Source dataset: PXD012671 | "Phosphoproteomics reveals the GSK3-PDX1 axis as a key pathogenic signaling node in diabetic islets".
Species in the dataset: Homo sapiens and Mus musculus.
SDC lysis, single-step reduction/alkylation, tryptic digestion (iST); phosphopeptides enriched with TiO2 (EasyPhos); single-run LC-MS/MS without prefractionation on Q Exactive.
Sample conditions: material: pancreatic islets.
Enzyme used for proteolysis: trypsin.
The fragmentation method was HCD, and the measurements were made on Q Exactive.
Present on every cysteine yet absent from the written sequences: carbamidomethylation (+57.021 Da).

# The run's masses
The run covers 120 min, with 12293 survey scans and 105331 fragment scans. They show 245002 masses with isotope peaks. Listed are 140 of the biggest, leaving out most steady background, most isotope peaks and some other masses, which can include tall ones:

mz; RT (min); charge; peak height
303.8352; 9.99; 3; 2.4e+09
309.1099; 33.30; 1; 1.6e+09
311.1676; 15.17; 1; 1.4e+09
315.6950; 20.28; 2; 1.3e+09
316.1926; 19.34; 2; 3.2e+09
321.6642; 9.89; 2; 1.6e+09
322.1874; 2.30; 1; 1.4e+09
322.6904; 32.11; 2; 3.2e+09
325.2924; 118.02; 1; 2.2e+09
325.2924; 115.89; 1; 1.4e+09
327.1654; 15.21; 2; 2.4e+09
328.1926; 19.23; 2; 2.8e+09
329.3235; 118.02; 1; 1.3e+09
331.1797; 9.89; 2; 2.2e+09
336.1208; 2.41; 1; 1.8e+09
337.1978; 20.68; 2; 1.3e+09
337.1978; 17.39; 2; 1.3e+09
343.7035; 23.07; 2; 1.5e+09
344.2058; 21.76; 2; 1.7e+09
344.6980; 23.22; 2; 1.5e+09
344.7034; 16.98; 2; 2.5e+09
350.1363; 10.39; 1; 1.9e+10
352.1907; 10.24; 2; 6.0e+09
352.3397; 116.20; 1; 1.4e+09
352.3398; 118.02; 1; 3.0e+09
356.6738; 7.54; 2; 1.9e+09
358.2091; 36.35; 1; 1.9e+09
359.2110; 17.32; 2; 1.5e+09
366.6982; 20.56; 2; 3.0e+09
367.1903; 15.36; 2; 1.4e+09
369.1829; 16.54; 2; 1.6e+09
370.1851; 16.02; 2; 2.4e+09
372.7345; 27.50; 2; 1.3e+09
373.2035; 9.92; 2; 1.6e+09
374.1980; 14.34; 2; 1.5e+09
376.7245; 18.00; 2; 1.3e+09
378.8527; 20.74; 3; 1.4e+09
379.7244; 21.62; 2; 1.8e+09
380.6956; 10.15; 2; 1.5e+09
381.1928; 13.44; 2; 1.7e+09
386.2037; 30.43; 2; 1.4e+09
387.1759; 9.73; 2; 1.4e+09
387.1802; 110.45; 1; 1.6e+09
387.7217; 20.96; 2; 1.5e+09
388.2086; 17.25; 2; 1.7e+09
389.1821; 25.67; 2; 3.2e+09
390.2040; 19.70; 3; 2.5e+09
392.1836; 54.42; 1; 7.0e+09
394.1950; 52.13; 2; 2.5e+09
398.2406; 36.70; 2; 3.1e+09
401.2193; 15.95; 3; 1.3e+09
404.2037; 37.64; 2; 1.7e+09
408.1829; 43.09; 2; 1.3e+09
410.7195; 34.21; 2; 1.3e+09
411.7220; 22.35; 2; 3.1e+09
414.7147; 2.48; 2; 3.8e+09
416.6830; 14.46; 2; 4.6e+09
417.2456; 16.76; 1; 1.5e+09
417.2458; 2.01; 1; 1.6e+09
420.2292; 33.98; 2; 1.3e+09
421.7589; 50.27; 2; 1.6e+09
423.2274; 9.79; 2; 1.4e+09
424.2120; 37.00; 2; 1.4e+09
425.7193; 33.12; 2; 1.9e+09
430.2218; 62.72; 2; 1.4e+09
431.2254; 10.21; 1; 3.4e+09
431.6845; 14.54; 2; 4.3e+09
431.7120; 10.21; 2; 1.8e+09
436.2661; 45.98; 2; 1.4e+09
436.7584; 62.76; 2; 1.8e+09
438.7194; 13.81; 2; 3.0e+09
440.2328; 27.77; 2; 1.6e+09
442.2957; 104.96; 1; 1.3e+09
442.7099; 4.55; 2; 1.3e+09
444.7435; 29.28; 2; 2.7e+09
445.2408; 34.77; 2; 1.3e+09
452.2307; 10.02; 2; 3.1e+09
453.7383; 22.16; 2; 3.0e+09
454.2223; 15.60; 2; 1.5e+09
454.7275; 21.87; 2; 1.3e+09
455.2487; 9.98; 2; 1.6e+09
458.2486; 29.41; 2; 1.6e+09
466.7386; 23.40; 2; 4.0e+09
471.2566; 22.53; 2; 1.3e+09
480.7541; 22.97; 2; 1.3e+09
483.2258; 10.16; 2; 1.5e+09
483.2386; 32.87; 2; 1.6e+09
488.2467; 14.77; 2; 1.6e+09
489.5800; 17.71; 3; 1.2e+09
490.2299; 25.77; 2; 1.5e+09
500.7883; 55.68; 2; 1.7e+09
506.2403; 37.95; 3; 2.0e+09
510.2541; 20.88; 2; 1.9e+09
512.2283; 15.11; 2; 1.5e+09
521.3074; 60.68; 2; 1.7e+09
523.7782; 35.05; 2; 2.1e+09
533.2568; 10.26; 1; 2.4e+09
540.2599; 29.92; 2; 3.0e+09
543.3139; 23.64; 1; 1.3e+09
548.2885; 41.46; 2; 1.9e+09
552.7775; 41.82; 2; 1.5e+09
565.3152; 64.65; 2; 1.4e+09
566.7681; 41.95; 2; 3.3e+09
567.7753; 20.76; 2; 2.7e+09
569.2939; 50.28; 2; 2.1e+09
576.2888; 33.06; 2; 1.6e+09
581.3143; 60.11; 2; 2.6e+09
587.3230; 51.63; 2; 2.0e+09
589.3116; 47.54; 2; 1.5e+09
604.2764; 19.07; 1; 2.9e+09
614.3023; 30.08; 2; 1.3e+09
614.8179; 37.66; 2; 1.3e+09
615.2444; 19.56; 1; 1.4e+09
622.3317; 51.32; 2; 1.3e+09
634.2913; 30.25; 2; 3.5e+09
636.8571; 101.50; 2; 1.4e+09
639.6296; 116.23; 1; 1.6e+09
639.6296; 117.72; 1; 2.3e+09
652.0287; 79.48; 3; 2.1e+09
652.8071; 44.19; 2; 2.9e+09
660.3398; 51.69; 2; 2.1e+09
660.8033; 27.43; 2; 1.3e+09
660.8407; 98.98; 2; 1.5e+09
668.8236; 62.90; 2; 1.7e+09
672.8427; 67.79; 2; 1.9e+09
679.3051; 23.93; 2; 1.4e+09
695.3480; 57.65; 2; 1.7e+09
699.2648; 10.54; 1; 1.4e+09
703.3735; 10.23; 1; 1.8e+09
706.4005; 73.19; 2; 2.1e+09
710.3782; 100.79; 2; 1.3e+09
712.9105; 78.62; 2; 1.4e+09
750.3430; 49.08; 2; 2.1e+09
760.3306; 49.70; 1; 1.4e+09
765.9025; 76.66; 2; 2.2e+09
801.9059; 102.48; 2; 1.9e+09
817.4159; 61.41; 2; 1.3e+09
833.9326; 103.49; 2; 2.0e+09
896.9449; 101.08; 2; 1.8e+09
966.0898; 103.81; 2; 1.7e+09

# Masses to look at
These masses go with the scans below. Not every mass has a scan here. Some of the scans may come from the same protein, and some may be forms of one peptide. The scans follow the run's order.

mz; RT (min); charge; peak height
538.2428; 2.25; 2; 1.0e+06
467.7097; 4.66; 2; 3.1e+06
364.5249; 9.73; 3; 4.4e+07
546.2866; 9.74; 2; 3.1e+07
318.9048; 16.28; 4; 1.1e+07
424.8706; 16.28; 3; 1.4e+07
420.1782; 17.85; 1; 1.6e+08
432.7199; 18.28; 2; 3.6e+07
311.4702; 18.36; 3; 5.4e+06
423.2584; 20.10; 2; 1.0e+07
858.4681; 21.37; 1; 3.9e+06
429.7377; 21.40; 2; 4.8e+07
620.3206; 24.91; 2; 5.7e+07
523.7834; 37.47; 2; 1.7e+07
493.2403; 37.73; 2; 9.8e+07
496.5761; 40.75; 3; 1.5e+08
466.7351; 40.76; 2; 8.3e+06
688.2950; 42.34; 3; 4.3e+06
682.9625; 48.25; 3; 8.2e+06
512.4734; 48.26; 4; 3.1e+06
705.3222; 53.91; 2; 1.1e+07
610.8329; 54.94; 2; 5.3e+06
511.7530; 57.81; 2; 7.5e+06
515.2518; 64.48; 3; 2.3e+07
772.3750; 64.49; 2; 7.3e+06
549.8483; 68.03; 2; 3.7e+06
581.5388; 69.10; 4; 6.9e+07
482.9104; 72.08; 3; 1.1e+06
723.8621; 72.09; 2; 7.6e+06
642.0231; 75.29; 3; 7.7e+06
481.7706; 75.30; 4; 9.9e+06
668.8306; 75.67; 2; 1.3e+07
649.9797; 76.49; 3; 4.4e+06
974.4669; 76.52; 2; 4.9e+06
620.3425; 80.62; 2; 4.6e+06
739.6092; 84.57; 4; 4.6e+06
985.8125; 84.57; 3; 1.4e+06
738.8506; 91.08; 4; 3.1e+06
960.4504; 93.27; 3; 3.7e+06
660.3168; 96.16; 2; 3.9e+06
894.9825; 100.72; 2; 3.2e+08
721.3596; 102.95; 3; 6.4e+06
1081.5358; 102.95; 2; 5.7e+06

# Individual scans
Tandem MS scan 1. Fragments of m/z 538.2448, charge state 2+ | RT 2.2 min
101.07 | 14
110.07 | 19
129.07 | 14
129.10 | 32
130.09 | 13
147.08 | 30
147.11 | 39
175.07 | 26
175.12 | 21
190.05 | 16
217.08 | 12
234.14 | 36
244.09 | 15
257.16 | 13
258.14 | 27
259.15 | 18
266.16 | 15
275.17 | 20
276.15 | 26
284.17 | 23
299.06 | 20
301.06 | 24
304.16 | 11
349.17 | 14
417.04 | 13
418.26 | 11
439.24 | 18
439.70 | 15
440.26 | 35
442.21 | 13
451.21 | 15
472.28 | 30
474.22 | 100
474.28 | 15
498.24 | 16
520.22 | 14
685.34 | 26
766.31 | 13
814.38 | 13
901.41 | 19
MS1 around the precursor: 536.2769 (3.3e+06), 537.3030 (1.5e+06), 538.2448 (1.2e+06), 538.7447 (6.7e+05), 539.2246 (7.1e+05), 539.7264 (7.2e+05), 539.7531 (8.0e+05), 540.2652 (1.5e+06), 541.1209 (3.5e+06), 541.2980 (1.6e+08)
Matched peaks: 110.07 is H immonium, 129.10 is y1-H2O, 130.09 is y1-NH3, 147.08 is a2, 147.11 is y1, 175.07 is b2, 244.09 is b3-H2O, 266.16 is y2-H2O, 284.17 is y2, 451.21 is y7^2, 685.34 is y5, 814.38 is y6, 901.41 is y7
Proposed sequence: SSSEYTHHK
Confidence: 99%

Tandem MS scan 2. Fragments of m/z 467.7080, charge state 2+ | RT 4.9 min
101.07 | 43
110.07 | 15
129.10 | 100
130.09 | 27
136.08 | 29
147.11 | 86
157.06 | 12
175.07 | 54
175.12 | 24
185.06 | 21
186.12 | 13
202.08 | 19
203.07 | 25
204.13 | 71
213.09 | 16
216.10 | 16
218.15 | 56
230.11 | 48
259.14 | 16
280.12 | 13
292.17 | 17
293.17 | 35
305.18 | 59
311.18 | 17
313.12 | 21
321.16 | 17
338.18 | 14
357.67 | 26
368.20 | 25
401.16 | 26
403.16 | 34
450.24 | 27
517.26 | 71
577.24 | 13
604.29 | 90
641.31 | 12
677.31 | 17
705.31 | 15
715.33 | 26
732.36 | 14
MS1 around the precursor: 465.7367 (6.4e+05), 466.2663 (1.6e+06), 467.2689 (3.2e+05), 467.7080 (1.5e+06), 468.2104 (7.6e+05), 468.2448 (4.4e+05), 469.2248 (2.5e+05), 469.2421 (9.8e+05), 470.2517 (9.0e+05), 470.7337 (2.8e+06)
Matched peaks: 101.07 is Q immonium, 129.10 is y1-H2O, 130.09 is y1-NH3, 147.11 is y1, 175.07 is a2, 185.06 is b2-H2O, 203.07 is b2, 213.09 is internal-PD, 216.10 is internal-SQ, 218.15 is y2, 259.14 is y5^2, 305.18 is y3, 313.12 is b3-H2O, 357.67 is y7-H2O^2, 517.26 is y5, 604.29 is y6, 715.33 is y7-NH3, 732.36 is y7
Proposed sequence: DSQSPDSAK
Confidence: 99%

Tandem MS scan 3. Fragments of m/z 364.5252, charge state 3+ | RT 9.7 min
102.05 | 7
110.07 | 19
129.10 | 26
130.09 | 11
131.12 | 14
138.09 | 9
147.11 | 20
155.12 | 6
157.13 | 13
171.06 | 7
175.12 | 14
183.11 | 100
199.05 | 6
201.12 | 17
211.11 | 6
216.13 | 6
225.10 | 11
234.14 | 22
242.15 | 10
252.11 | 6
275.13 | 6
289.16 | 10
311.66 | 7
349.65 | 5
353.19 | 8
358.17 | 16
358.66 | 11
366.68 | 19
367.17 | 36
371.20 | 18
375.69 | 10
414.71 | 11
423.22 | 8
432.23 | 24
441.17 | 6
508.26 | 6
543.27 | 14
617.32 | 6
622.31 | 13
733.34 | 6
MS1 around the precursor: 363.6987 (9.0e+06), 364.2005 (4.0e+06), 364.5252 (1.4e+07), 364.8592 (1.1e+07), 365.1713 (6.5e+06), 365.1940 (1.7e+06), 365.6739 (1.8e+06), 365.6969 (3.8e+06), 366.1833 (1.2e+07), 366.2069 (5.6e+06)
Matched peaks: 102.05 is a1, 110.07 is H immonium, 129.10 is y1-H2O, 130.09 is y1-NH3, 147.11 is y1, 201.12 is a2, 211.11 is b2-H2O, 216.13 is y2-H2O, 225.10 is internal-HS, 234.14 is y2, 242.15 is internal-LQ, 252.11 is internal-NH, 275.13 is internal-HH, 311.66 is y5^2, 353.19 is y3-H2O, 366.68 is y6-H2O^2, 367.17 is y6-NH3^2, 371.20 is y3, 375.69 is y6^2, 423.22 is y7-H2O^2, 432.23 is y7^2, 508.26 is y4, 622.31 is y5, 733.34 is y6-NH3
Proposed sequence: EVLQNHHSK
Confidence: 99%

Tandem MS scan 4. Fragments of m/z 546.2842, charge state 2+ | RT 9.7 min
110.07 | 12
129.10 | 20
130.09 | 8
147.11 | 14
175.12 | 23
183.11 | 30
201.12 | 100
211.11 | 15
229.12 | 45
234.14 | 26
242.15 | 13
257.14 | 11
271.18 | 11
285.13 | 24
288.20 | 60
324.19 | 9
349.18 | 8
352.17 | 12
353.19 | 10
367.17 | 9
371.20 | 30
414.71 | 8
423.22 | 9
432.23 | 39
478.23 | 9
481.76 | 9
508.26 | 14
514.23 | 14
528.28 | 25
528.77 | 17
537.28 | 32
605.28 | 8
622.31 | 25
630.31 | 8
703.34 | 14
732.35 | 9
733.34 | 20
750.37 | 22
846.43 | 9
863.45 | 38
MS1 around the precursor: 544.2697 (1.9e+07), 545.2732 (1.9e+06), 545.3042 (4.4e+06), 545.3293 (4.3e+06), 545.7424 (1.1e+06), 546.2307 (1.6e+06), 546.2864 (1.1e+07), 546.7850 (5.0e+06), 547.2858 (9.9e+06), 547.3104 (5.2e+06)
The same neutral mass as scan 3, in a different charge state and at about the same time. The peaks in common include that scan's y1, y2, y3, y4, y5 and y7^2.
Matched peaks: 110.07 is H immonium, 129.10 is y1-H2O, 130.09 is y1-NH3, 147.11 is y1, 201.12 is a2, 211.11 is b2-H2O, 229.12 is b2, 234.14 is y2, 242.15 is internal-LQ, 324.19 is b3-H2O, 353.19 is y3-H2O, 367.17 is y6-NH3^2, 371.20 is y3, 423.22 is y7-H2O^2, 432.23 is y7^2, 481.76 is y8^2, 508.26 is y4, 537.28 is precursor-H2O^2, 605.28 is y5-NH3, 622.31 is y5, 732.35 is y6-H2O, 733.34 is y6-NH3, 750.37 is y6, 846.43 is y7-NH3, 863.45 is y7
Proposed sequence: EVLQNHHSK
Confidence: 99%

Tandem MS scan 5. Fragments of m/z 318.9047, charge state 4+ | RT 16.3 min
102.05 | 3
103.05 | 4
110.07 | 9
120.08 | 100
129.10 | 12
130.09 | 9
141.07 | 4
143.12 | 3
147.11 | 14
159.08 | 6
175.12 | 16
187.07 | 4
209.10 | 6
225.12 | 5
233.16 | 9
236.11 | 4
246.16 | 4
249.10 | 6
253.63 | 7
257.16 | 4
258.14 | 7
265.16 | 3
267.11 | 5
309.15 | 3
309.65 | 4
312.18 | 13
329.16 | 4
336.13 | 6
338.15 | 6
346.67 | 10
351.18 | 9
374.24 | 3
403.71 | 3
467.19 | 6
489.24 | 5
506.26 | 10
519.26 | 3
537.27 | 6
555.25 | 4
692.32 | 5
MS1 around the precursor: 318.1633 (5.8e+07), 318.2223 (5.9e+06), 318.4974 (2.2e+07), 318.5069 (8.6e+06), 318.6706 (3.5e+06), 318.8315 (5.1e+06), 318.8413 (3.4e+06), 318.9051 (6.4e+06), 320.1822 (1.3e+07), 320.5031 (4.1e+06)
Matched peaks: 102.05 is a1, 110.07 is H immonium, 120.08 is F immonium, 129.10 is y1-H2O, 130.09 is y1-NH3, 141.07 is internal-SA-H2O, 147.11 is y1, 159.08 is internal-SA, 249.10 is b2-H2O, 258.14 is y2-H2O, 265.16 is y4^2, 267.11 is b2, 329.16 is internal-GDR, 336.13 is b3-H2O, 351.18 is y6^2
Proposed sequence: EHSAFGDRPEK
Confidence: 90%

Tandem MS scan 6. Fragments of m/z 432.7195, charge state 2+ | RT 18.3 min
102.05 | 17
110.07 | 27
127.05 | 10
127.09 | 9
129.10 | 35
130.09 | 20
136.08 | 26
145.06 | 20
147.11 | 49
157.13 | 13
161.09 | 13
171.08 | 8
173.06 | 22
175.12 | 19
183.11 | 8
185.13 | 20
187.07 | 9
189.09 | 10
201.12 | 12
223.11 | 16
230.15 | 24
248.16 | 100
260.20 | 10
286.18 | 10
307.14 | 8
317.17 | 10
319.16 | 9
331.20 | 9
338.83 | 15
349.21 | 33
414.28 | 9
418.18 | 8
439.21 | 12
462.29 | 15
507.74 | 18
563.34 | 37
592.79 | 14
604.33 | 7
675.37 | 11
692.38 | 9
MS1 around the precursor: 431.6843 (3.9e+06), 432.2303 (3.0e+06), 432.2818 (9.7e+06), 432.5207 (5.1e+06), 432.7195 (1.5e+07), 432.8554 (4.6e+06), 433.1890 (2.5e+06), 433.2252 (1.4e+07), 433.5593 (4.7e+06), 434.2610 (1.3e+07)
Matched peaks: 102.05 is E immonium, 129.10 is y1-H2O, 130.09 is y1-NH3, 145.06 is a2, 147.11 is y1, 173.06 is b2, 187.07 is internal-GE, 230.15 is y2-H2O, 248.16 is y2, 331.20 is y3-H2O, 349.21 is y3, 462.29 is y4, 563.34 is y5, 692.38 is y6
Proposed sequence: DGETLTTK
Confidence: 99%

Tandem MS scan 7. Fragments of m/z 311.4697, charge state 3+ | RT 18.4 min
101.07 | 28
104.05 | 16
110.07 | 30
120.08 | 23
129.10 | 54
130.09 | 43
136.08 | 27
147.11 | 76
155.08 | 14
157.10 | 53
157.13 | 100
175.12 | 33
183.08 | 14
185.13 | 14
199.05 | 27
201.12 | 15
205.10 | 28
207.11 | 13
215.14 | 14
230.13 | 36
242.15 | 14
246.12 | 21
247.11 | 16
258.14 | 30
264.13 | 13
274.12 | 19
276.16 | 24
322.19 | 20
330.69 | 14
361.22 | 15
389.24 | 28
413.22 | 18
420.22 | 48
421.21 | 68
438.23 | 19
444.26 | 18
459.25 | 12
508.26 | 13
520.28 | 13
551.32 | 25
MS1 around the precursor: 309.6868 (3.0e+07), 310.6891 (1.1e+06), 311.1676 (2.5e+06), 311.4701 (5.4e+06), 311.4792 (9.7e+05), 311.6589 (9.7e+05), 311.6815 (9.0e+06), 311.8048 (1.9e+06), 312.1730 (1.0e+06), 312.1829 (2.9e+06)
Matched peaks: 104.05 is M immonium, 110.07 is H immonium, 129.10 is y1-H2O, 130.09 is y1-NH3, 147.11 is y1, 207.11 is y3^2, 258.14 is y2-H2O, 276.16 is y2, 413.22 is y3
Proposed sequence: CMDLHEK
Confidence: 95%

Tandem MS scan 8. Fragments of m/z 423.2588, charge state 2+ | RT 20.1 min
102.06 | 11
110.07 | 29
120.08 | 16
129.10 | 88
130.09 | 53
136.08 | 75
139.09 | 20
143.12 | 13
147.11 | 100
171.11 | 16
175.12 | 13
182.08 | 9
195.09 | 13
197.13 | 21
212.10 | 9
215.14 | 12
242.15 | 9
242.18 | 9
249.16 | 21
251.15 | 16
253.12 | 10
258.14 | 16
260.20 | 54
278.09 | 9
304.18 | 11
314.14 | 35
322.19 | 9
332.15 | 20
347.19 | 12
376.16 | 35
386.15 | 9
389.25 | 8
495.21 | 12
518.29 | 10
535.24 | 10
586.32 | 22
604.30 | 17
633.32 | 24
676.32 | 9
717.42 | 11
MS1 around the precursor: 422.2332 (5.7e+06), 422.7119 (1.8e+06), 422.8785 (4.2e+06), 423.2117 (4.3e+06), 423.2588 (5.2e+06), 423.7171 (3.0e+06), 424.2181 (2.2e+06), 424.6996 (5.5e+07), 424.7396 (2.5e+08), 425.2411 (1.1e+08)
Matched peaks: 129.10 is y1-H2O, 130.09 is y1-NH3, 147.11 is y1, 242.18 is b2, 260.20 is y2, 586.32 is b5, 717.42 is y6
Proposed sequence: KLQTDIK
Confidence: 55%
Not ruled out: KELNTLK (30%)
The fragments do not clearly separate these candidates.

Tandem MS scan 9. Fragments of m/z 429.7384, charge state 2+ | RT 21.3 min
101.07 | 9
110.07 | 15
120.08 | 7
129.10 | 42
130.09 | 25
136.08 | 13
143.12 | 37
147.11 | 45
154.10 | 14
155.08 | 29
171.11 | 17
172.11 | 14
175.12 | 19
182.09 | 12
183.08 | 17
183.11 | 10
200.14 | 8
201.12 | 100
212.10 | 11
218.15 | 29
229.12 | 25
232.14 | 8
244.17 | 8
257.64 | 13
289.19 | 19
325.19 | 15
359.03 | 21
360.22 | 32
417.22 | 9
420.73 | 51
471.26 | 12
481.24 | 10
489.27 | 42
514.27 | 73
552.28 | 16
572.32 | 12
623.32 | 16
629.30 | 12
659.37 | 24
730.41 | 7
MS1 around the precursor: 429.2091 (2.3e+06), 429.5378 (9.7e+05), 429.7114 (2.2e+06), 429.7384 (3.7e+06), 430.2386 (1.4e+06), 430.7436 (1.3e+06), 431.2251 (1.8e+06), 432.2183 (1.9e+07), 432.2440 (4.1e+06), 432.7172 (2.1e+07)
Matched peaks: 101.07 is a1, 129.10 is y1-H2O, 130.09 is y1-NH3, 143.12 is internal-GL-CO, 147.11 is y1, 171.11 is internal-GL, 172.11 is a2, 182.09 is b2-H2O, 183.08 is b2-NH3, 200.14 is y2-H2O, 201.12 is y2-NH3, 218.15 is y2, 289.19 is y3, 360.22 is y4, 420.73 is precursor-H2O^2, 471.26 is y5-H2O, 481.24 is b5-H2O, 489.27 is y5, 552.28 is b6-H2O, 623.32 is b7-H2O, 659.37 is y7, 730.41 is y8
Proposed sequence: QAGLEAAAK
Confidence: 99%

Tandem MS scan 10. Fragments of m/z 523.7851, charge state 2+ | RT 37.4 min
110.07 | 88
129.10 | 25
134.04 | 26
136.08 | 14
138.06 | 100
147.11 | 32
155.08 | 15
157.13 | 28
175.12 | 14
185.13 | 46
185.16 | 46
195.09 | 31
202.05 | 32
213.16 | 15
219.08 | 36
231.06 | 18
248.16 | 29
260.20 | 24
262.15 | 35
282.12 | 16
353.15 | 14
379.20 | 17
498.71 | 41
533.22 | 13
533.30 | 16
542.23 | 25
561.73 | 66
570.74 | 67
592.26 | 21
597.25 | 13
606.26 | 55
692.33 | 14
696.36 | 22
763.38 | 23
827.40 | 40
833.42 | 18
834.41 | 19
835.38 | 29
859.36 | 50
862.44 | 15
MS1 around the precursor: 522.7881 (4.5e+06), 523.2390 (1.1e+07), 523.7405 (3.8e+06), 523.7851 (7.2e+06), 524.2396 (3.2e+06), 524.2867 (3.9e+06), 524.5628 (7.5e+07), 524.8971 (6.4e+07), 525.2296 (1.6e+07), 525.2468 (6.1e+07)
Matched peaks: 157.13 is a2, 175.12 is y1, 185.13 is b2, 262.15 is y2, 862.44 is y7
Proposed sequence: LAIQDMISR
Confidence: 60%

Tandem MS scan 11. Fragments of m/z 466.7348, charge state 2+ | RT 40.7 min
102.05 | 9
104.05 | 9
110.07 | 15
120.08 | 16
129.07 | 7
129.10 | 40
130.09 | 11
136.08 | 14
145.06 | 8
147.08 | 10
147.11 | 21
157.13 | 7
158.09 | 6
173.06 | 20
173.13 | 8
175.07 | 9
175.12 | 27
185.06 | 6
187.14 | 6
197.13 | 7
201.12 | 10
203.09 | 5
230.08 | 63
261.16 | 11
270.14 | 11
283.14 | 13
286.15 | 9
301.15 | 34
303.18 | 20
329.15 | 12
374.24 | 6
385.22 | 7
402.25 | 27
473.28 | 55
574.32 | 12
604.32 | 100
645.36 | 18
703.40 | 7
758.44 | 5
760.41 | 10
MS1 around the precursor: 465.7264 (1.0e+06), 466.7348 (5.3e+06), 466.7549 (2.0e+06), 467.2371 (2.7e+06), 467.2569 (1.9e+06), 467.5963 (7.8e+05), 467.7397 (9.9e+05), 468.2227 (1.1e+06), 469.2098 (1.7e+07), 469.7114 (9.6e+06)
Matched peaks: 104.05 is M immonium, 129.07 is internal-GA, 145.06 is a2, 158.09 is y1-NH3, 173.06 is b2, 175.12 is y1, 203.09 is internal-MA, 230.08 is b3, 286.15 is y3-NH3, 301.15 is a4, 303.18 is y3, 329.15 is b4, 385.22 is y4-NH3, 402.25 is y4, 473.28 is y5, 604.32 is y6, 760.41 is y8
Proposed sequence: N[Deamidated]GGVMAVGAR
Confidence: 98%

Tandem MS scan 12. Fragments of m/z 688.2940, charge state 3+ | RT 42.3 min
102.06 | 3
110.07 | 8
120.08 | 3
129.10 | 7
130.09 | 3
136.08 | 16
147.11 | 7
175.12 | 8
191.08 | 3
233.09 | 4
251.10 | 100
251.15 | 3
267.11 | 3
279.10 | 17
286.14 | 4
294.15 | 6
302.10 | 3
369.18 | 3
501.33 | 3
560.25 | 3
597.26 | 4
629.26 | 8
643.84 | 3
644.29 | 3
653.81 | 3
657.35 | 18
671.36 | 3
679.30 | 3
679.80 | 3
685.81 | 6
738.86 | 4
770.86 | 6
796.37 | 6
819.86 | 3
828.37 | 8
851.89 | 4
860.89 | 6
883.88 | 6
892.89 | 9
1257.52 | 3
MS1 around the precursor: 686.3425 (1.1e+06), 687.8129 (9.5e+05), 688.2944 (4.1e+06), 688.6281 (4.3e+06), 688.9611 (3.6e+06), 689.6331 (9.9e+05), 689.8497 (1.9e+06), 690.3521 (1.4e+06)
Matched peaks: 102.06 is E immonium, 110.07 is H immonium, 129.10 is y1-H2O, 130.09 is y1-NH3, 136.08 is Y immonium, 147.11 is y1, 251.10 is a2, 251.15 is internal-LH, 267.11 is internal-HE, 279.10 is b2, 286.14 is internal-DGI, 294.15 is y2, 302.10 is internal-EDG, 560.25 is y4, 597.26 is y10-CH4SO^2, 629.26 is y10^2, 653.81 is y11-CH4SO^2, 685.81 is y11^2, 738.86 is y13-CH4SO^2, 770.86 is y13^2, 796.37 is y14-CH4SO^2, 819.86 is y14-NH3^2, 828.37 is y14^2, 860.89 is y15-CH4SO^2, 883.88 is y15-H2O^2, 892.89 is y15^2, 1257.52 is y10
Proposed sequence: DYEDGILHENETSHEM[Oxidation]K
Confidence: 99%

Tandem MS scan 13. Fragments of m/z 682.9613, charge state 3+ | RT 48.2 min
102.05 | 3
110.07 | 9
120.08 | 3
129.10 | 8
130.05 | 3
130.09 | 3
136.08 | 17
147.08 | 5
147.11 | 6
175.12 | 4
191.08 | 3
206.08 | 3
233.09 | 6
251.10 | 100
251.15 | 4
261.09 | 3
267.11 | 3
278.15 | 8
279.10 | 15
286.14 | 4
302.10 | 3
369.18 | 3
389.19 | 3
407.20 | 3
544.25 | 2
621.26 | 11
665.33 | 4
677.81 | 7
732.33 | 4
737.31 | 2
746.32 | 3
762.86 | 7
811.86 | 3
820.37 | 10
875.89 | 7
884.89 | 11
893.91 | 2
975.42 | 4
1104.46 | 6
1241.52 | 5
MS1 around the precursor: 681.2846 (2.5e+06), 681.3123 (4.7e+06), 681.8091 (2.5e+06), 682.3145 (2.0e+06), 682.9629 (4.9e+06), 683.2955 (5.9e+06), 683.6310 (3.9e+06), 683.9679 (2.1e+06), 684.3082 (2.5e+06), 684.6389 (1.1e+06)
Compared with scan 12, the neutral mass is about 16.00 Da lighter. Recurring here: scan 12's b2 and y1. Moved by the same mass, divided by the ion's charge: scan 12's y2 to 278.15, y4 to 544.25, y10 to 1241.52, y10^2 to 621.26, y11^2 to 677.81.
Matched peaks: 102.05 is E immonium, 110.07 is H immonium, 129.10 is y1-H2O, 130.09 is y1-NH3, 136.08 is Y immonium, 147.11 is y1, 251.10 is a2, 251.15 is internal-LH, 261.09 is b2-H2O, 267.11 is internal-HE, 278.15 is y2, 279.10 is b2, 286.14 is internal-DGI, 302.10 is internal-EDG, 389.19 is y3-H2O, 407.20 is y3, 544.25 is y4, 621.26 is y10^2, 677.81 is y11^2, 732.33 is y6, 762.86 is y13^2, 811.86 is y14-NH3^2, 820.37 is y14^2, 875.89 is y15-H2O^2, 884.89 is y15^2, 975.42 is y8, 1104.46 is y9, 1241.52 is y10
Proposed sequence: DYEDGILHENETSHEMK
Confidence: 99%

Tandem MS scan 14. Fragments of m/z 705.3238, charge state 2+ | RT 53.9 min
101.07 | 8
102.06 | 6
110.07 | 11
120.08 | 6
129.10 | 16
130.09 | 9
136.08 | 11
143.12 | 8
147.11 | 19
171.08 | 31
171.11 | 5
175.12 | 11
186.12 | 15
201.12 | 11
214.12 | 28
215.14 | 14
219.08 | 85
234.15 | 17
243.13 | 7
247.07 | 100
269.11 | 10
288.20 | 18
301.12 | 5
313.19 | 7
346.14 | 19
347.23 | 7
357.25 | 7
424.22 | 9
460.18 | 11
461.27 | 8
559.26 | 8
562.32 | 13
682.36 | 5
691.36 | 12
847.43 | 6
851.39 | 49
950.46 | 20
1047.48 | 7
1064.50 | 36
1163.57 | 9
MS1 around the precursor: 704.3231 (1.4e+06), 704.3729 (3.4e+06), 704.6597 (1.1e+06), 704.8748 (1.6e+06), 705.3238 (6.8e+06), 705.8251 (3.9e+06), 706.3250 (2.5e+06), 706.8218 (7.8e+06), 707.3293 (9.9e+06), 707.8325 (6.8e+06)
Matched peaks: 102.06 is E immonium, 129.10 is y1-H2O, 130.09 is y1-NH3, 147.11 is y1, 186.12 is internal-VN-CO, 201.12 is internal-LS, 214.12 is internal-VN, 219.08 is a2, 234.15 is y2, 247.07 is b2, 313.19 is internal-VNV, 346.14 is b3, 347.23 is y3, 460.18 is b4, 461.27 is y4, 559.26 is b5, 562.32 is y5, 691.36 is y6, 851.39 is y7, 950.46 is y8, 1047.48 is y9-NH3, 1064.50 is y9, 1163.57 is y10
Proposed sequence: DMVNVCETNLSK
Confidence: 99%

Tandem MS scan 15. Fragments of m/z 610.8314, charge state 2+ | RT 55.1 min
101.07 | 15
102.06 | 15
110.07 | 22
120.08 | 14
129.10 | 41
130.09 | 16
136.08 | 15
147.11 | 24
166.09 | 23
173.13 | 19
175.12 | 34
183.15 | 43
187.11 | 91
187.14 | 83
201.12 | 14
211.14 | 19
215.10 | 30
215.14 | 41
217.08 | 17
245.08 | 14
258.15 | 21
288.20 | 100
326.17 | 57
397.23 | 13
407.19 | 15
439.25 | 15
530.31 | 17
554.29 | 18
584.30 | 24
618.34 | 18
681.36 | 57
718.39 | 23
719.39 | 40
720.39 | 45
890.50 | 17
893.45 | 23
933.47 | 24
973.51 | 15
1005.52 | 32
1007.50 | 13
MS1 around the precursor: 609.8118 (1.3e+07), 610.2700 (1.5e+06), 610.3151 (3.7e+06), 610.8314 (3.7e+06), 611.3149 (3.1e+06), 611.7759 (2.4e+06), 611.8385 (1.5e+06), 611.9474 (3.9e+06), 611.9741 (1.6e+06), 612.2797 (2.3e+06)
Matched peaks: 101.07 is Q immonium, 129.10 is y1-H2O, 130.09 is y1-NH3, 147.11 is y1, 183.15 is a2, 211.14 is b2, 258.15 is y2-NH3, 326.17 is b3, 407.19 is internal-PPPD, 439.25 is b4, 584.30 is y5, 681.36 is y6
Proposed sequence: PLDITPPPDQK
Confidence: 99%

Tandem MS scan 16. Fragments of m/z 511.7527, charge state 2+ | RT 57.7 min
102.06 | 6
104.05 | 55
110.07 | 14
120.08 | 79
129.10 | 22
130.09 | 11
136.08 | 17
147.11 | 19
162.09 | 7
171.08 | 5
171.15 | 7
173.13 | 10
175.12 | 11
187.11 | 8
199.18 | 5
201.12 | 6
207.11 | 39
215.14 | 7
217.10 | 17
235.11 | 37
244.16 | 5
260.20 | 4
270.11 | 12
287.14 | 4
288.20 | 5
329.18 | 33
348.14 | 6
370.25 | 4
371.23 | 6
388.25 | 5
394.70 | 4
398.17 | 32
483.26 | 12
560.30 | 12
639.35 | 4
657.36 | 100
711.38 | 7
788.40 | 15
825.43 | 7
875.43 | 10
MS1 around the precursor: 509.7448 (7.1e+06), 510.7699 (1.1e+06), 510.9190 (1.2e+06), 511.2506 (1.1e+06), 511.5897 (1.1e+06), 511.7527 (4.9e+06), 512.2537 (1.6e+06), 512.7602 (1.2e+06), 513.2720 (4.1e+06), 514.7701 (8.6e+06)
Matched peaks: 104.05 is M immonium, 120.08 is F immonium, 129.10 is y1-H2O, 130.09 is y1-NH3, 147.11 is y1, 207.11 is a2, 217.10 is b2-H2O, 235.11 is b2, 260.20 is y2, 270.11 is internal-PGD, 329.18 is y6^2, 348.14 is b3-H2O, 370.25 is y3-H2O, 371.23 is y3-NH3, 388.25 is y3, 394.70 is y7^2, 398.17 is internal-PGDQ, 560.30 is y5, 639.35 is y6-H2O, 657.36 is y6, 788.40 is y7, 875.43 is y8
Proposed sequence: FSMPGDQIK
Confidence: 99%

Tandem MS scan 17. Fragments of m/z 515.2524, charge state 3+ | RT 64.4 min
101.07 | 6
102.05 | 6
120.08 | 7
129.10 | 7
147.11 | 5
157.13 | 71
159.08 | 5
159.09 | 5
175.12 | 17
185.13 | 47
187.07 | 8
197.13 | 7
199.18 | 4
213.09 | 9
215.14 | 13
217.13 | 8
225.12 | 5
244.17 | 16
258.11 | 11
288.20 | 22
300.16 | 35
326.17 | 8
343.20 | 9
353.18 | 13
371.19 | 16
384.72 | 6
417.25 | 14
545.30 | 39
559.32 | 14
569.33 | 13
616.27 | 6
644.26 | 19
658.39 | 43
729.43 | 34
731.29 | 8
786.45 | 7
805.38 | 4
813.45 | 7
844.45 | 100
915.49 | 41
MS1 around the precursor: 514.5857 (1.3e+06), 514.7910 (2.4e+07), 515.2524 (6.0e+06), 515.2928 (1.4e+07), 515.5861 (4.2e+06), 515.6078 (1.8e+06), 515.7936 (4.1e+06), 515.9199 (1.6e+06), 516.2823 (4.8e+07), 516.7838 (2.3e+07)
Matched peaks: 102.05 is E immonium, 120.08 is F immonium, 129.10 is y1-H2O, 147.11 is y1, 244.17 is y2, 569.33 is y5, 644.26 is b5, 731.29 is b6, 813.45 is y7
Proposed sequence: RDENESPFPDIPK
Confidence: 90%
Likely co-fragmented peptide: LADALQELR, 2+, precursor 514.79. Ions: 175.12 is y1, 185.13 is b2, 288.20 is y2, 300.16 is b3, 371.19 is b4, 417.25 is y3, 545.30 is y4, 658.39 is y5, 729.43 is y6, 844.45 is y7, 915.49 is y8

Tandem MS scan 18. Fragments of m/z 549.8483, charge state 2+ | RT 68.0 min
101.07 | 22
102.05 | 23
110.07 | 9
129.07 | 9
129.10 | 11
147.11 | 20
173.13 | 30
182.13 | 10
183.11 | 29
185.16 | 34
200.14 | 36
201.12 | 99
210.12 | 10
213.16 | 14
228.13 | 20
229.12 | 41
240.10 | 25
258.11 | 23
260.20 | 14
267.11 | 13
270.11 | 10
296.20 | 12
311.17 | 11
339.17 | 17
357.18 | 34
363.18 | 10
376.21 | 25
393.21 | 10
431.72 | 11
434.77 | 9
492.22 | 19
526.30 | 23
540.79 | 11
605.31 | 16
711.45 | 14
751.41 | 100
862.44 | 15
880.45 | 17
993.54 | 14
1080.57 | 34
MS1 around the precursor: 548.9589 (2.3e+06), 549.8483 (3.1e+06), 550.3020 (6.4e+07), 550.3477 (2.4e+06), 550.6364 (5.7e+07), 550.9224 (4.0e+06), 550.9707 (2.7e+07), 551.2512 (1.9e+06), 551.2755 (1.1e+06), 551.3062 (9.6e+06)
Matched peaks: 101.07 is Q immonium, 129.10 is y1-H2O, 147.11 is y1, 185.16 is a2, 213.16 is b2, 260.20 is y2, 434.77 is y8-H2O^2
Proposed sequence: IVQQVTGILK
Confidence: 25%
Not ruled out: IVVWLDLLK (15%)
The fragments do not clearly separate these candidates.
Likely co-fragmented peptide: VEQVLSLEPQHELK, 3+, precursor 550.30. Ions: 229.12 is b2, 357.18 is b3, 526.30 is y4, 751.41 is y6, 880.45 is y7, 1080.57 is y9

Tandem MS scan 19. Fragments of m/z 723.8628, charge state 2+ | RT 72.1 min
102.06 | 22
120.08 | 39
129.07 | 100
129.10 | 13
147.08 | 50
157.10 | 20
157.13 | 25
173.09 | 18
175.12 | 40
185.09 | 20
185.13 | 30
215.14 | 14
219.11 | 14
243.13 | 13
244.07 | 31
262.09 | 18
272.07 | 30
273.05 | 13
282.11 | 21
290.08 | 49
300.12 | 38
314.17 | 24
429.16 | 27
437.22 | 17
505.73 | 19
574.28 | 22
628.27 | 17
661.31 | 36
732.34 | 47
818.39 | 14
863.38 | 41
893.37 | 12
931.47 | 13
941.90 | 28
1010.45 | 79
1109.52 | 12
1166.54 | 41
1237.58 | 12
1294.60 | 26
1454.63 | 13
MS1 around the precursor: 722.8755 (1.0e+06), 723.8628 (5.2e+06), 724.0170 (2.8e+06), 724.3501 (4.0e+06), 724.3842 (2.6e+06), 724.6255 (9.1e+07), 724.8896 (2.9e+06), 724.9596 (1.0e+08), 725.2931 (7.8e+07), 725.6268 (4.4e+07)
Matched peaks: 102.06 is E immonium, 129.10 is y1-H2O, 157.13 is a2, 185.13 is b2, 314.17 is b3, 818.39 is y8, 931.47 is y9
Proposed sequence: ALEMAIEAGAEDVK
Confidence: 90%
Likely co-fragmented peptide: ECPSDECGAGVFMASHFDR, 3+, precursor 724.63. Ions: 175.12 is y1, 290.08 is b2, 574.28 is y4, 661.31 is y5, 732.34 is y6, 863.38 is y7, 1010.45 is y8, 1109.52 is y9, 1166.54 is y10, 1237.58 is y11, 1294.60 is y12, 1454.63 is y13

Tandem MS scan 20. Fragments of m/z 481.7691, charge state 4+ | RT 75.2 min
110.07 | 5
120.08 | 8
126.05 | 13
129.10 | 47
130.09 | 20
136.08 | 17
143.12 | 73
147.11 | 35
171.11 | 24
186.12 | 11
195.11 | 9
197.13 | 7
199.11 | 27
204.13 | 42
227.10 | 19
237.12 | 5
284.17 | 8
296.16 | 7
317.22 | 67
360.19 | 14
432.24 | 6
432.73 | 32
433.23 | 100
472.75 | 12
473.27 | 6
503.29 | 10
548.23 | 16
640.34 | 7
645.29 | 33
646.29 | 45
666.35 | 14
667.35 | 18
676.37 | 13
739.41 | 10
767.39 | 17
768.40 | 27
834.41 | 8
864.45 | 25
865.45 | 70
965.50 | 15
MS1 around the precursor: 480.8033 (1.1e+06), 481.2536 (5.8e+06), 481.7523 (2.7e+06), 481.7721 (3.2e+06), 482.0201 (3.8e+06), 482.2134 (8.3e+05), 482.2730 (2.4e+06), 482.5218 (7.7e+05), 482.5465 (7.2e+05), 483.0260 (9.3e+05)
Matched peaks: 110.07 is H immonium, 129.10 is y1-H2O, 130.09 is y1-NH3, 136.08 is Y immonium, 143.12 is a2, 147.11 is y1, 171.11 is b2, 284.17 is y2, 360.19 is internal-PVY, 640.34 is y5, 739.41 is y6, 965.50 is y8
Proposed sequence: GISTKPVYIPEVELNHK
Confidence: 90%

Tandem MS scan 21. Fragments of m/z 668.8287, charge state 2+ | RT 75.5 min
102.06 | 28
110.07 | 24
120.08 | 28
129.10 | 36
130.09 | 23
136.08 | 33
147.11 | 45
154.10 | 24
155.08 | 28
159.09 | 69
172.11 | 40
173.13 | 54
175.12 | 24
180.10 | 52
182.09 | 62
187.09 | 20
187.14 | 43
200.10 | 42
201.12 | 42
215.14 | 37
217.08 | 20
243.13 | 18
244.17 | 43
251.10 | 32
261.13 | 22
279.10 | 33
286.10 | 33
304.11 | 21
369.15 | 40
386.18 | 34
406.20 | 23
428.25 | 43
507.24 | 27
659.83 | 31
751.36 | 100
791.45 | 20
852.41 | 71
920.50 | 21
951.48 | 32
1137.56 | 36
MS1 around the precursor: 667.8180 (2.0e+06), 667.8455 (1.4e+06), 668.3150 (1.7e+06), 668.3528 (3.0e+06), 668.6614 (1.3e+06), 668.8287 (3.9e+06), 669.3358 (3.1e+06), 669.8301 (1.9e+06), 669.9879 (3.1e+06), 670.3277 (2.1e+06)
Matched peaks: 120.08 is F immonium, 129.10 is y1-H2O, 130.09 is y1-NH3, 147.11 is y1, 159.09 is W immonium, 172.11 is a2, 173.13 is internal-VT-CO, 182.09 is b2-H2O, 200.10 is b2, 201.12 is internal-VT, 369.15 is b3-NH3, 386.18 is b3, 406.20 is y4, 507.24 is y5, 659.83 is precursor-H2O^2, 751.36 is y7, 852.41 is y8, 951.48 is y9, 1137.56 is y10
Proposed sequence: QAWVTPFTSGDK
Confidence: 99%

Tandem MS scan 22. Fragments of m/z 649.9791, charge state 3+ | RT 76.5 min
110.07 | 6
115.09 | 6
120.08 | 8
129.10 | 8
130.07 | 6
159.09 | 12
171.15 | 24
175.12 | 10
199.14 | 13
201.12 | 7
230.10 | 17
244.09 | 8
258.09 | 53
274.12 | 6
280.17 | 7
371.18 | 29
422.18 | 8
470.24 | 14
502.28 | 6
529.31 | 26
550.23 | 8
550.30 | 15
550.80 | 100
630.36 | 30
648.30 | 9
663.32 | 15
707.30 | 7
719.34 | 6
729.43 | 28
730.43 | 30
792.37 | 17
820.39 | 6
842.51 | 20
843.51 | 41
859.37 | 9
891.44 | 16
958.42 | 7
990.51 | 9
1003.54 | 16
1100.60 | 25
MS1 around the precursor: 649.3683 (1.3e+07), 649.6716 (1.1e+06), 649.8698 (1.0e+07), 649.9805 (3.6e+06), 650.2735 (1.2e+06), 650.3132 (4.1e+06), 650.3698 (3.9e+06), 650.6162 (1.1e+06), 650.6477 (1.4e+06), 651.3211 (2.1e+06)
Matched peaks: 129.10 is a2, 175.12 is y1, 422.18 is y3, 550.23 is y4, 663.32 is y5, 792.37 is y6, 859.37 is b9, 891.44 is y7, 958.42 is b10, 990.51 is y8
Proposed sequence: VGMEGGQEAVVVELQCSR
Confidence: 90%

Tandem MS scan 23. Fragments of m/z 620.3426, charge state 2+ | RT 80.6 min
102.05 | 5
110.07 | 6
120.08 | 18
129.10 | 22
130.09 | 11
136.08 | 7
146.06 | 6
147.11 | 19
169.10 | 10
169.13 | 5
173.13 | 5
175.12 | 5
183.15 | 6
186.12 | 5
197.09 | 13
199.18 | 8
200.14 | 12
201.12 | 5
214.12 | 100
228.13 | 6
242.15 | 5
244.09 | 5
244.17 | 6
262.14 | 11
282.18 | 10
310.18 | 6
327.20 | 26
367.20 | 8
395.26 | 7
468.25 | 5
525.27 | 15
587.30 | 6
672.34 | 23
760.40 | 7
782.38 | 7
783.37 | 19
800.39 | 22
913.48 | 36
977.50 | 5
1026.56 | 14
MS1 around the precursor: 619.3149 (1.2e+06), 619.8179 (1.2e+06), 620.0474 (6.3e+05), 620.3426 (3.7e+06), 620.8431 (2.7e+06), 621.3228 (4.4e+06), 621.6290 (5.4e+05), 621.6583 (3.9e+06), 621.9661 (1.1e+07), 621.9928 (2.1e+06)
Matched peaks: 120.08 is F immonium, 129.10 is y1-H2O, 130.09 is y1-NH3, 136.08 is Y immonium, 147.11 is y1, 186.12 is a2, 197.09 is b2-NH3, 200.14 is internal-NI-CO, 214.12 is b2, 228.13 is internal-NI, 242.15 is internal-IQ, 310.18 is y2, 327.20 is b3, 367.20 is y3, 468.25 is y4, 525.27 is y5, 672.34 is y6, 782.38 is y7-H2O, 783.37 is y7-NH3, 800.39 is y7, 913.48 is y8, 1026.56 is y9
Proposed sequence: VNIIQFGTGYK
Confidence: 99%

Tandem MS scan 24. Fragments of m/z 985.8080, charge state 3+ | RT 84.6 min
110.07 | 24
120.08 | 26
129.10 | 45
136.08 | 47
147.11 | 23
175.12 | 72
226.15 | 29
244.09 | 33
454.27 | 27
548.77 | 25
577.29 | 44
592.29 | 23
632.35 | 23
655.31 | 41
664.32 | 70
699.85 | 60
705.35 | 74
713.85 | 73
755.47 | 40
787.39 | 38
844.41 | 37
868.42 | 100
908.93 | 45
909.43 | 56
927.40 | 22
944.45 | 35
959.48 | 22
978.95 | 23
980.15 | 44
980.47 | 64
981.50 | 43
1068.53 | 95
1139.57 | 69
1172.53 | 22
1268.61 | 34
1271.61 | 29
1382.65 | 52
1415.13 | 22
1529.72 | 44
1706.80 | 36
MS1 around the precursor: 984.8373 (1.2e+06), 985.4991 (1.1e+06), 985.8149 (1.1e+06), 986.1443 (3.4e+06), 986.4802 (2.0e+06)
Matched peaks: 110.07 is H immonium, 120.08 is F immonium, 136.08 is Y immonium, 175.12 is y1, 226.15 is b2, 244.09 is internal-QD, 454.27 is b4, 548.77 is b9^2, 577.29 is y5, 592.29 is b10^2, 655.31 is b12-H2O^2, 664.32 is b12^2, 705.35 is y6, 713.85 is b13^2, 787.39 is b14^2, 844.41 is b15^2, 868.42 is y7, 908.93 is b16^2, 909.43 is b16^2 isotope, 944.45 is b17^2, 959.48 is b8, 978.95 is b18-H2O^2, 981.50 is y8, 1068.53 is y9, 1139.57 is y10, 1268.61 is y11, 1382.65 is y12, 1529.72 is y13
Proposed sequence: KPLDYVQDHSSGVFNEASLYQSSIDR
Confidence: 99%

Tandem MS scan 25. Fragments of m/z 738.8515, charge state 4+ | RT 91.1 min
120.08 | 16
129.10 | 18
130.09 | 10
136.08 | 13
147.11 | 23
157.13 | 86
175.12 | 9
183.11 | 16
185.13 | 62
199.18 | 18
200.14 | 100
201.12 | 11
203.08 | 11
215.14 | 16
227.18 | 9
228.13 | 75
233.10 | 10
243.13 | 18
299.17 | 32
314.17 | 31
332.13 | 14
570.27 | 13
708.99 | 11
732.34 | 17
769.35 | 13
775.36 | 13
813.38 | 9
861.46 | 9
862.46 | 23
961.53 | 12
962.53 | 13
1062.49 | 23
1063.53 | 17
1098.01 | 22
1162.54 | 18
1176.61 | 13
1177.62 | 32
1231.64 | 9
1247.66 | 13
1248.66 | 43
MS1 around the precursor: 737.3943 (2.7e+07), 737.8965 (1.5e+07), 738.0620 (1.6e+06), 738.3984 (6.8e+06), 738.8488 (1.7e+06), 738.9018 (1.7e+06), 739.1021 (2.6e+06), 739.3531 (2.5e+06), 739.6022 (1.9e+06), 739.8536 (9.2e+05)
Matched peaks: 120.08 is F immonium, 129.10 is y1-H2O, 130.09 is y1-NH3, 147.11 is y1, 157.13 is a2, 185.13 is b2, 314.17 is b3, 332.13 is internal-EMA, 732.34 is y19^3, 775.36 is y20^3, 1062.49 is y18^2, 1098.01 is y19^2, 1162.54 is y20^2
Proposed sequence: ALEMAIEAGAEDVKETEDEEERNVFK
Confidence: 60%

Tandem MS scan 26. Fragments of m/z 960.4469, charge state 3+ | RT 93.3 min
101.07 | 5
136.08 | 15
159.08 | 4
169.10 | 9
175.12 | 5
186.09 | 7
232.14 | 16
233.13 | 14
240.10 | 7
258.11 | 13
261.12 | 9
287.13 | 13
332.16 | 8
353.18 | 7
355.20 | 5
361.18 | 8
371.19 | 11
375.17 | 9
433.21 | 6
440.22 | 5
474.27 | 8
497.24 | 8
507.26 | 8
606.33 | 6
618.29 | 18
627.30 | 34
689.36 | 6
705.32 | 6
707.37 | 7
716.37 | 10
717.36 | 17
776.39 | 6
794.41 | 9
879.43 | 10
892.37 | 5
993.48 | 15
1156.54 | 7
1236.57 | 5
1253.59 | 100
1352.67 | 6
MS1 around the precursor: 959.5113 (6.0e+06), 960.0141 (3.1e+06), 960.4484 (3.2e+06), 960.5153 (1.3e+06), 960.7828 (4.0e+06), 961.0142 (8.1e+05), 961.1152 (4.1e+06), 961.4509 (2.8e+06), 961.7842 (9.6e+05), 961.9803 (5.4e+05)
Matched peaks: 101.07 is Q immonium, 136.08 is Y immonium, 159.08 is internal-TG, 169.10 is internal-PA, 175.12 is y1, 186.09 is internal-GQ, 232.14 is y2, 233.13 is internal-PY-CO, 258.11 is b3-H2O, 261.12 is internal-PY, 287.13 is internal-TGQ, 332.16 is internal-PAY, 355.20 is internal-ISGP, 361.18 is y3, 371.19 is b4-H2O, 375.17 is internal-PYN, 433.21 is internal-PAYT, 440.22 is y7^2, 474.27 is y4, 618.29 is y10-H2O^2, 627.30 is y10^2, 716.37 is y6, 879.43 is y7, 993.48 is y8, 1156.54 is y9, 1236.57 is y10-NH3, 1253.59 is y10, 1352.67 is y11
Proposed sequence: TSSISGPLS[Phospho]PAYTGQVPYNYNQLEGR
Confidence: 45%
Not ruled out: TS[Phospho]SISGPLSPAYTGQVPYNYNQLEGR (15%); TSS[Phospho]ISGPLSPAYTGQVPYNYNQLEGR (15%); TSSIS[Phospho]GPLSPAYTGQVPYNYNQLEGR (10%)
The fragments leave the site open.

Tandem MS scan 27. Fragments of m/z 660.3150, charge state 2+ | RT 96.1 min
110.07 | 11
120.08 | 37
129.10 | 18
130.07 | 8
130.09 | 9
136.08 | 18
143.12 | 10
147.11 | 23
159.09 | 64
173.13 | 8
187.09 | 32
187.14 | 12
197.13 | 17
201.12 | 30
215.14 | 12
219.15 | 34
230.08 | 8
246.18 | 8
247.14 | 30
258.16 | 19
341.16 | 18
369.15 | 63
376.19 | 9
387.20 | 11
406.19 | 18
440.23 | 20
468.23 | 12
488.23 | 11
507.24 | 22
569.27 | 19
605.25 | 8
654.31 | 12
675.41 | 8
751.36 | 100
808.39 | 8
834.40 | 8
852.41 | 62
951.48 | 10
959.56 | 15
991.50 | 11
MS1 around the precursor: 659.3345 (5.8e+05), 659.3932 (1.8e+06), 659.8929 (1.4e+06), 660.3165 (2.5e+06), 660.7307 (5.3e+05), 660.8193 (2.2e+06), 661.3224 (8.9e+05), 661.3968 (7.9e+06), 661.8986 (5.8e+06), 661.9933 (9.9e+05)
Against scan 21, the neutral mass is about 17.03 Da lighter. Shared peaks include scan 21's y1, y4, y5, y7, y8 and y9. Moved by the same mass: that scan's b3 to 369.15.
Matched peaks: 120.08 is F immonium, 129.10 is y1-H2O, 130.09 is y1-NH3, 147.11 is y1, 159.09 is W immonium, 173.13 is internal-VT-CO, 201.12 is internal-VT, 341.16 is a3, 369.15 is b3, 387.20 is internal-WVT, 406.19 is y4, 440.23 is a4, 468.23 is b4, 507.24 is y5, 569.27 is b5, 654.31 is y6, 751.36 is y7, 834.40 is y8-H2O, 852.41 is y8, 951.48 is y9
Proposed sequence: [Gln->pyro-Glu]-QAWVTPFTSGDK
Confidence: 99%

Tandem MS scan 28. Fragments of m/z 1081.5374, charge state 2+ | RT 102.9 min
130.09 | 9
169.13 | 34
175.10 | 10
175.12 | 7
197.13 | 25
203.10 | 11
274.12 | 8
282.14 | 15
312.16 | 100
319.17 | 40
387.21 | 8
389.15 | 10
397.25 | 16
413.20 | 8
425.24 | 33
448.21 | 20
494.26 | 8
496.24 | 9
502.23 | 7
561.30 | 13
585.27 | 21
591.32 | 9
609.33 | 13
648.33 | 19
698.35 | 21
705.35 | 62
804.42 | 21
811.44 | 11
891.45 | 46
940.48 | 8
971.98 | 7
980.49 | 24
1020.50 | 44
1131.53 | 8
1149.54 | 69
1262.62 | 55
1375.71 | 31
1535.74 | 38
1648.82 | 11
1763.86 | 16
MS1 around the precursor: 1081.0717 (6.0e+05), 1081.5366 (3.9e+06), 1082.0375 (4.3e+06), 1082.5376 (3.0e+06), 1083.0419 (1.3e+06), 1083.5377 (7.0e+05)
Matched peaks: 169.13 is internal-PV-CO, 175.12 is y1, 197.13 is internal-PV, 203.10 is b2, 274.12 is internal-LC, 282.14 is b3-H2O, 312.16 is internal-PVD, 319.17 is y3, 387.21 is internal-LCL, 389.15 is internal-DLC, 413.20 is internal-TPVD, 425.24 is internal-PVDL, 448.21 is y4, 496.24 is b5-H2O, 502.23 is internal-DLCL, 561.30 is y5, 585.27 is internal-PVDLC, 609.33 is b6-H2O, 648.33 is y6, 698.35 is internal-PVDLCL, 705.35 is y7, 804.42 is y8, 891.45 is y9, 971.98 is y18-NH3^2, 980.49 is y18^2, 1020.50 is y10, 1131.53 is y11-H2O, 1149.54 is y11, 1262.62 is y12, 1375.71 is y13, 1535.74 is y14, 1648.82 is y15, 1763.86 is y16
Proposed sequence: TTPVDLCLLEESVGSLEGSR
Confidence: 99%

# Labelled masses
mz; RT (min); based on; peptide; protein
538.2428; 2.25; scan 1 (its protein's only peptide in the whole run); SSSEYTHHK; CHD1 (rests on one peptide)
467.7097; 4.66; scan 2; DSQSPDSAK; SORBS2 (or a close relative)
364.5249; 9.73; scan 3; EVLQNHHSK; PARP4
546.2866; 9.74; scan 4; EVLQNHHSK; PARP4
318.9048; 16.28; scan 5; EHSAFGDRPEK; SEC16A
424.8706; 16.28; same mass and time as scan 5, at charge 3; EHSAFGDRPEK; SEC16A
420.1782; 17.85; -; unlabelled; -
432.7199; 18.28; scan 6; DGETLTTK; FDX1
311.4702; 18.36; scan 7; CMDLHEK; PARP4
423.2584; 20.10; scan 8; KLQTDIK (uncertain); PARP4, if the peptide is right
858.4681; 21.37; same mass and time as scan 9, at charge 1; QAGLEAAAK; TRIM25
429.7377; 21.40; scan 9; QAGLEAAAK; TRIM25
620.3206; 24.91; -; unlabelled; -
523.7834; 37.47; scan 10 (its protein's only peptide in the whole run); LAIQDMISR (uncertain); RIKEN cDNA 4921504E06 gene (Q8CET2), if the peptide is right (rests on one peptide)
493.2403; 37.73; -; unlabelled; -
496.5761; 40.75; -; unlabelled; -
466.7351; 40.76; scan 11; N[Deamidated]GGVMAVGAR; TACO1
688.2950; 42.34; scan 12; DYEDGILHENETSHEM[Oxidation]K; PARP4
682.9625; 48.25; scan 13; DYEDGILHENETSHEMK; PARP4
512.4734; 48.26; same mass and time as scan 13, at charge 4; DYEDGILHENETSHEMK; PARP4
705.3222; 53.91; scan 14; DMVNVCETNLSK; PARP4
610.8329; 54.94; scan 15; PLDITPPPDQK; PARP4
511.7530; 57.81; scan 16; FSMPGDQIK; PARP4
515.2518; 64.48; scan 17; RDENESPFPDIPK; PARP4
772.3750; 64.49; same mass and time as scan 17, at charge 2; RDENESPFPDIPK; PARP4
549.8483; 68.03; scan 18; IVQQVTGILK (only a guess); SLC30A5, if the peptide is right
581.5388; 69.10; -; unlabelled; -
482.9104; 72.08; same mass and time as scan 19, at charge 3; ALEMAIEAGAEDVK; TACO1
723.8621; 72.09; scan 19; ALEMAIEAGAEDVK; TACO1
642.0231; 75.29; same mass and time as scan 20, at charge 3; GISTKPVYIPEVELNHK; TRIM25
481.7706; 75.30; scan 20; GISTKPVYIPEVELNHK; TRIM25
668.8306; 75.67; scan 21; QAWVTPFTSGDK; ACADS
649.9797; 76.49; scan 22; VGMEGGQEAVVVELQCSR; PARP4
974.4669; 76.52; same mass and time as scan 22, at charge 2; VGMEGGQEAVVVELQCSR; PARP4
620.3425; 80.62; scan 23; VNIIQFGTGYK; PARP4
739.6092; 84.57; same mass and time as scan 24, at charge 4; KPLDYVQDHSSGVFNEASLYQSSIDR; SORBS2 (or a close relative)
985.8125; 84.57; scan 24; KPLDYVQDHSSGVFNEASLYQSSIDR; SORBS2 (or a close relative)
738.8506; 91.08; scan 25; ALEMAIEAGAEDVKETEDEEERNVFK (uncertain); TACO1, if the peptide is right
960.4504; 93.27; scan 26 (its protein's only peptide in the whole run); TSSISGPLS[Phospho]PAYTGQVPYNYNQLEGR (only a guess); SPTBN1 (or a close relative), if the peptide is right (rests on one peptide)
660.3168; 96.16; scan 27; [Gln->pyro-Glu]-QAWVTPFTSGDK; ACADS
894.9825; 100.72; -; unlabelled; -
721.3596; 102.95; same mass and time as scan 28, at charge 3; TTPVDLCLLEESVGSLEGSR; PARP4
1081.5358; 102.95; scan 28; TTPVDLCLLEESVGSLEGSR; PARP4

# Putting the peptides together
- Scans 2 and 24: 2 peptides of Isoform 2 of Sorbin and SH3 domain-containing protein 2 (SORBS2, O94875-2). These scans cover residues 6-14 and 306-331 of its 666 residues. Each could also come from a close relative.
- Scans 3, 4, 7, 12, 13, 14, 15, 16, 17, 22, 23 and 28: 10 peptides of Protein mono-ADP-ribosyltransferase PARP4 (PARP4, Q9UKK3). These scans cover residues 97-107, 160-177, 355-366, 398-406, 510-516, 564-572, 912-922, 1135-1151, 1181-1193 and 1493-1512 of its 1724 residues. Scan 8 may belong here too.
- Scans 9 and 20: 2 peptides of E3 ubiquitin/ISG15 ligase TRIM25 (TRIM25, Q14258). These scans cover residues 316-332 and 417-425 of its 630 residues.
- Scans 11 and 19: 2 peptides of Translational activator of cytochrome c oxidase 1 (TACO1, Q9BSH4). These scans cover residues 171-180 and 206-219 of its 297 residues. Scan 25 may belong here too.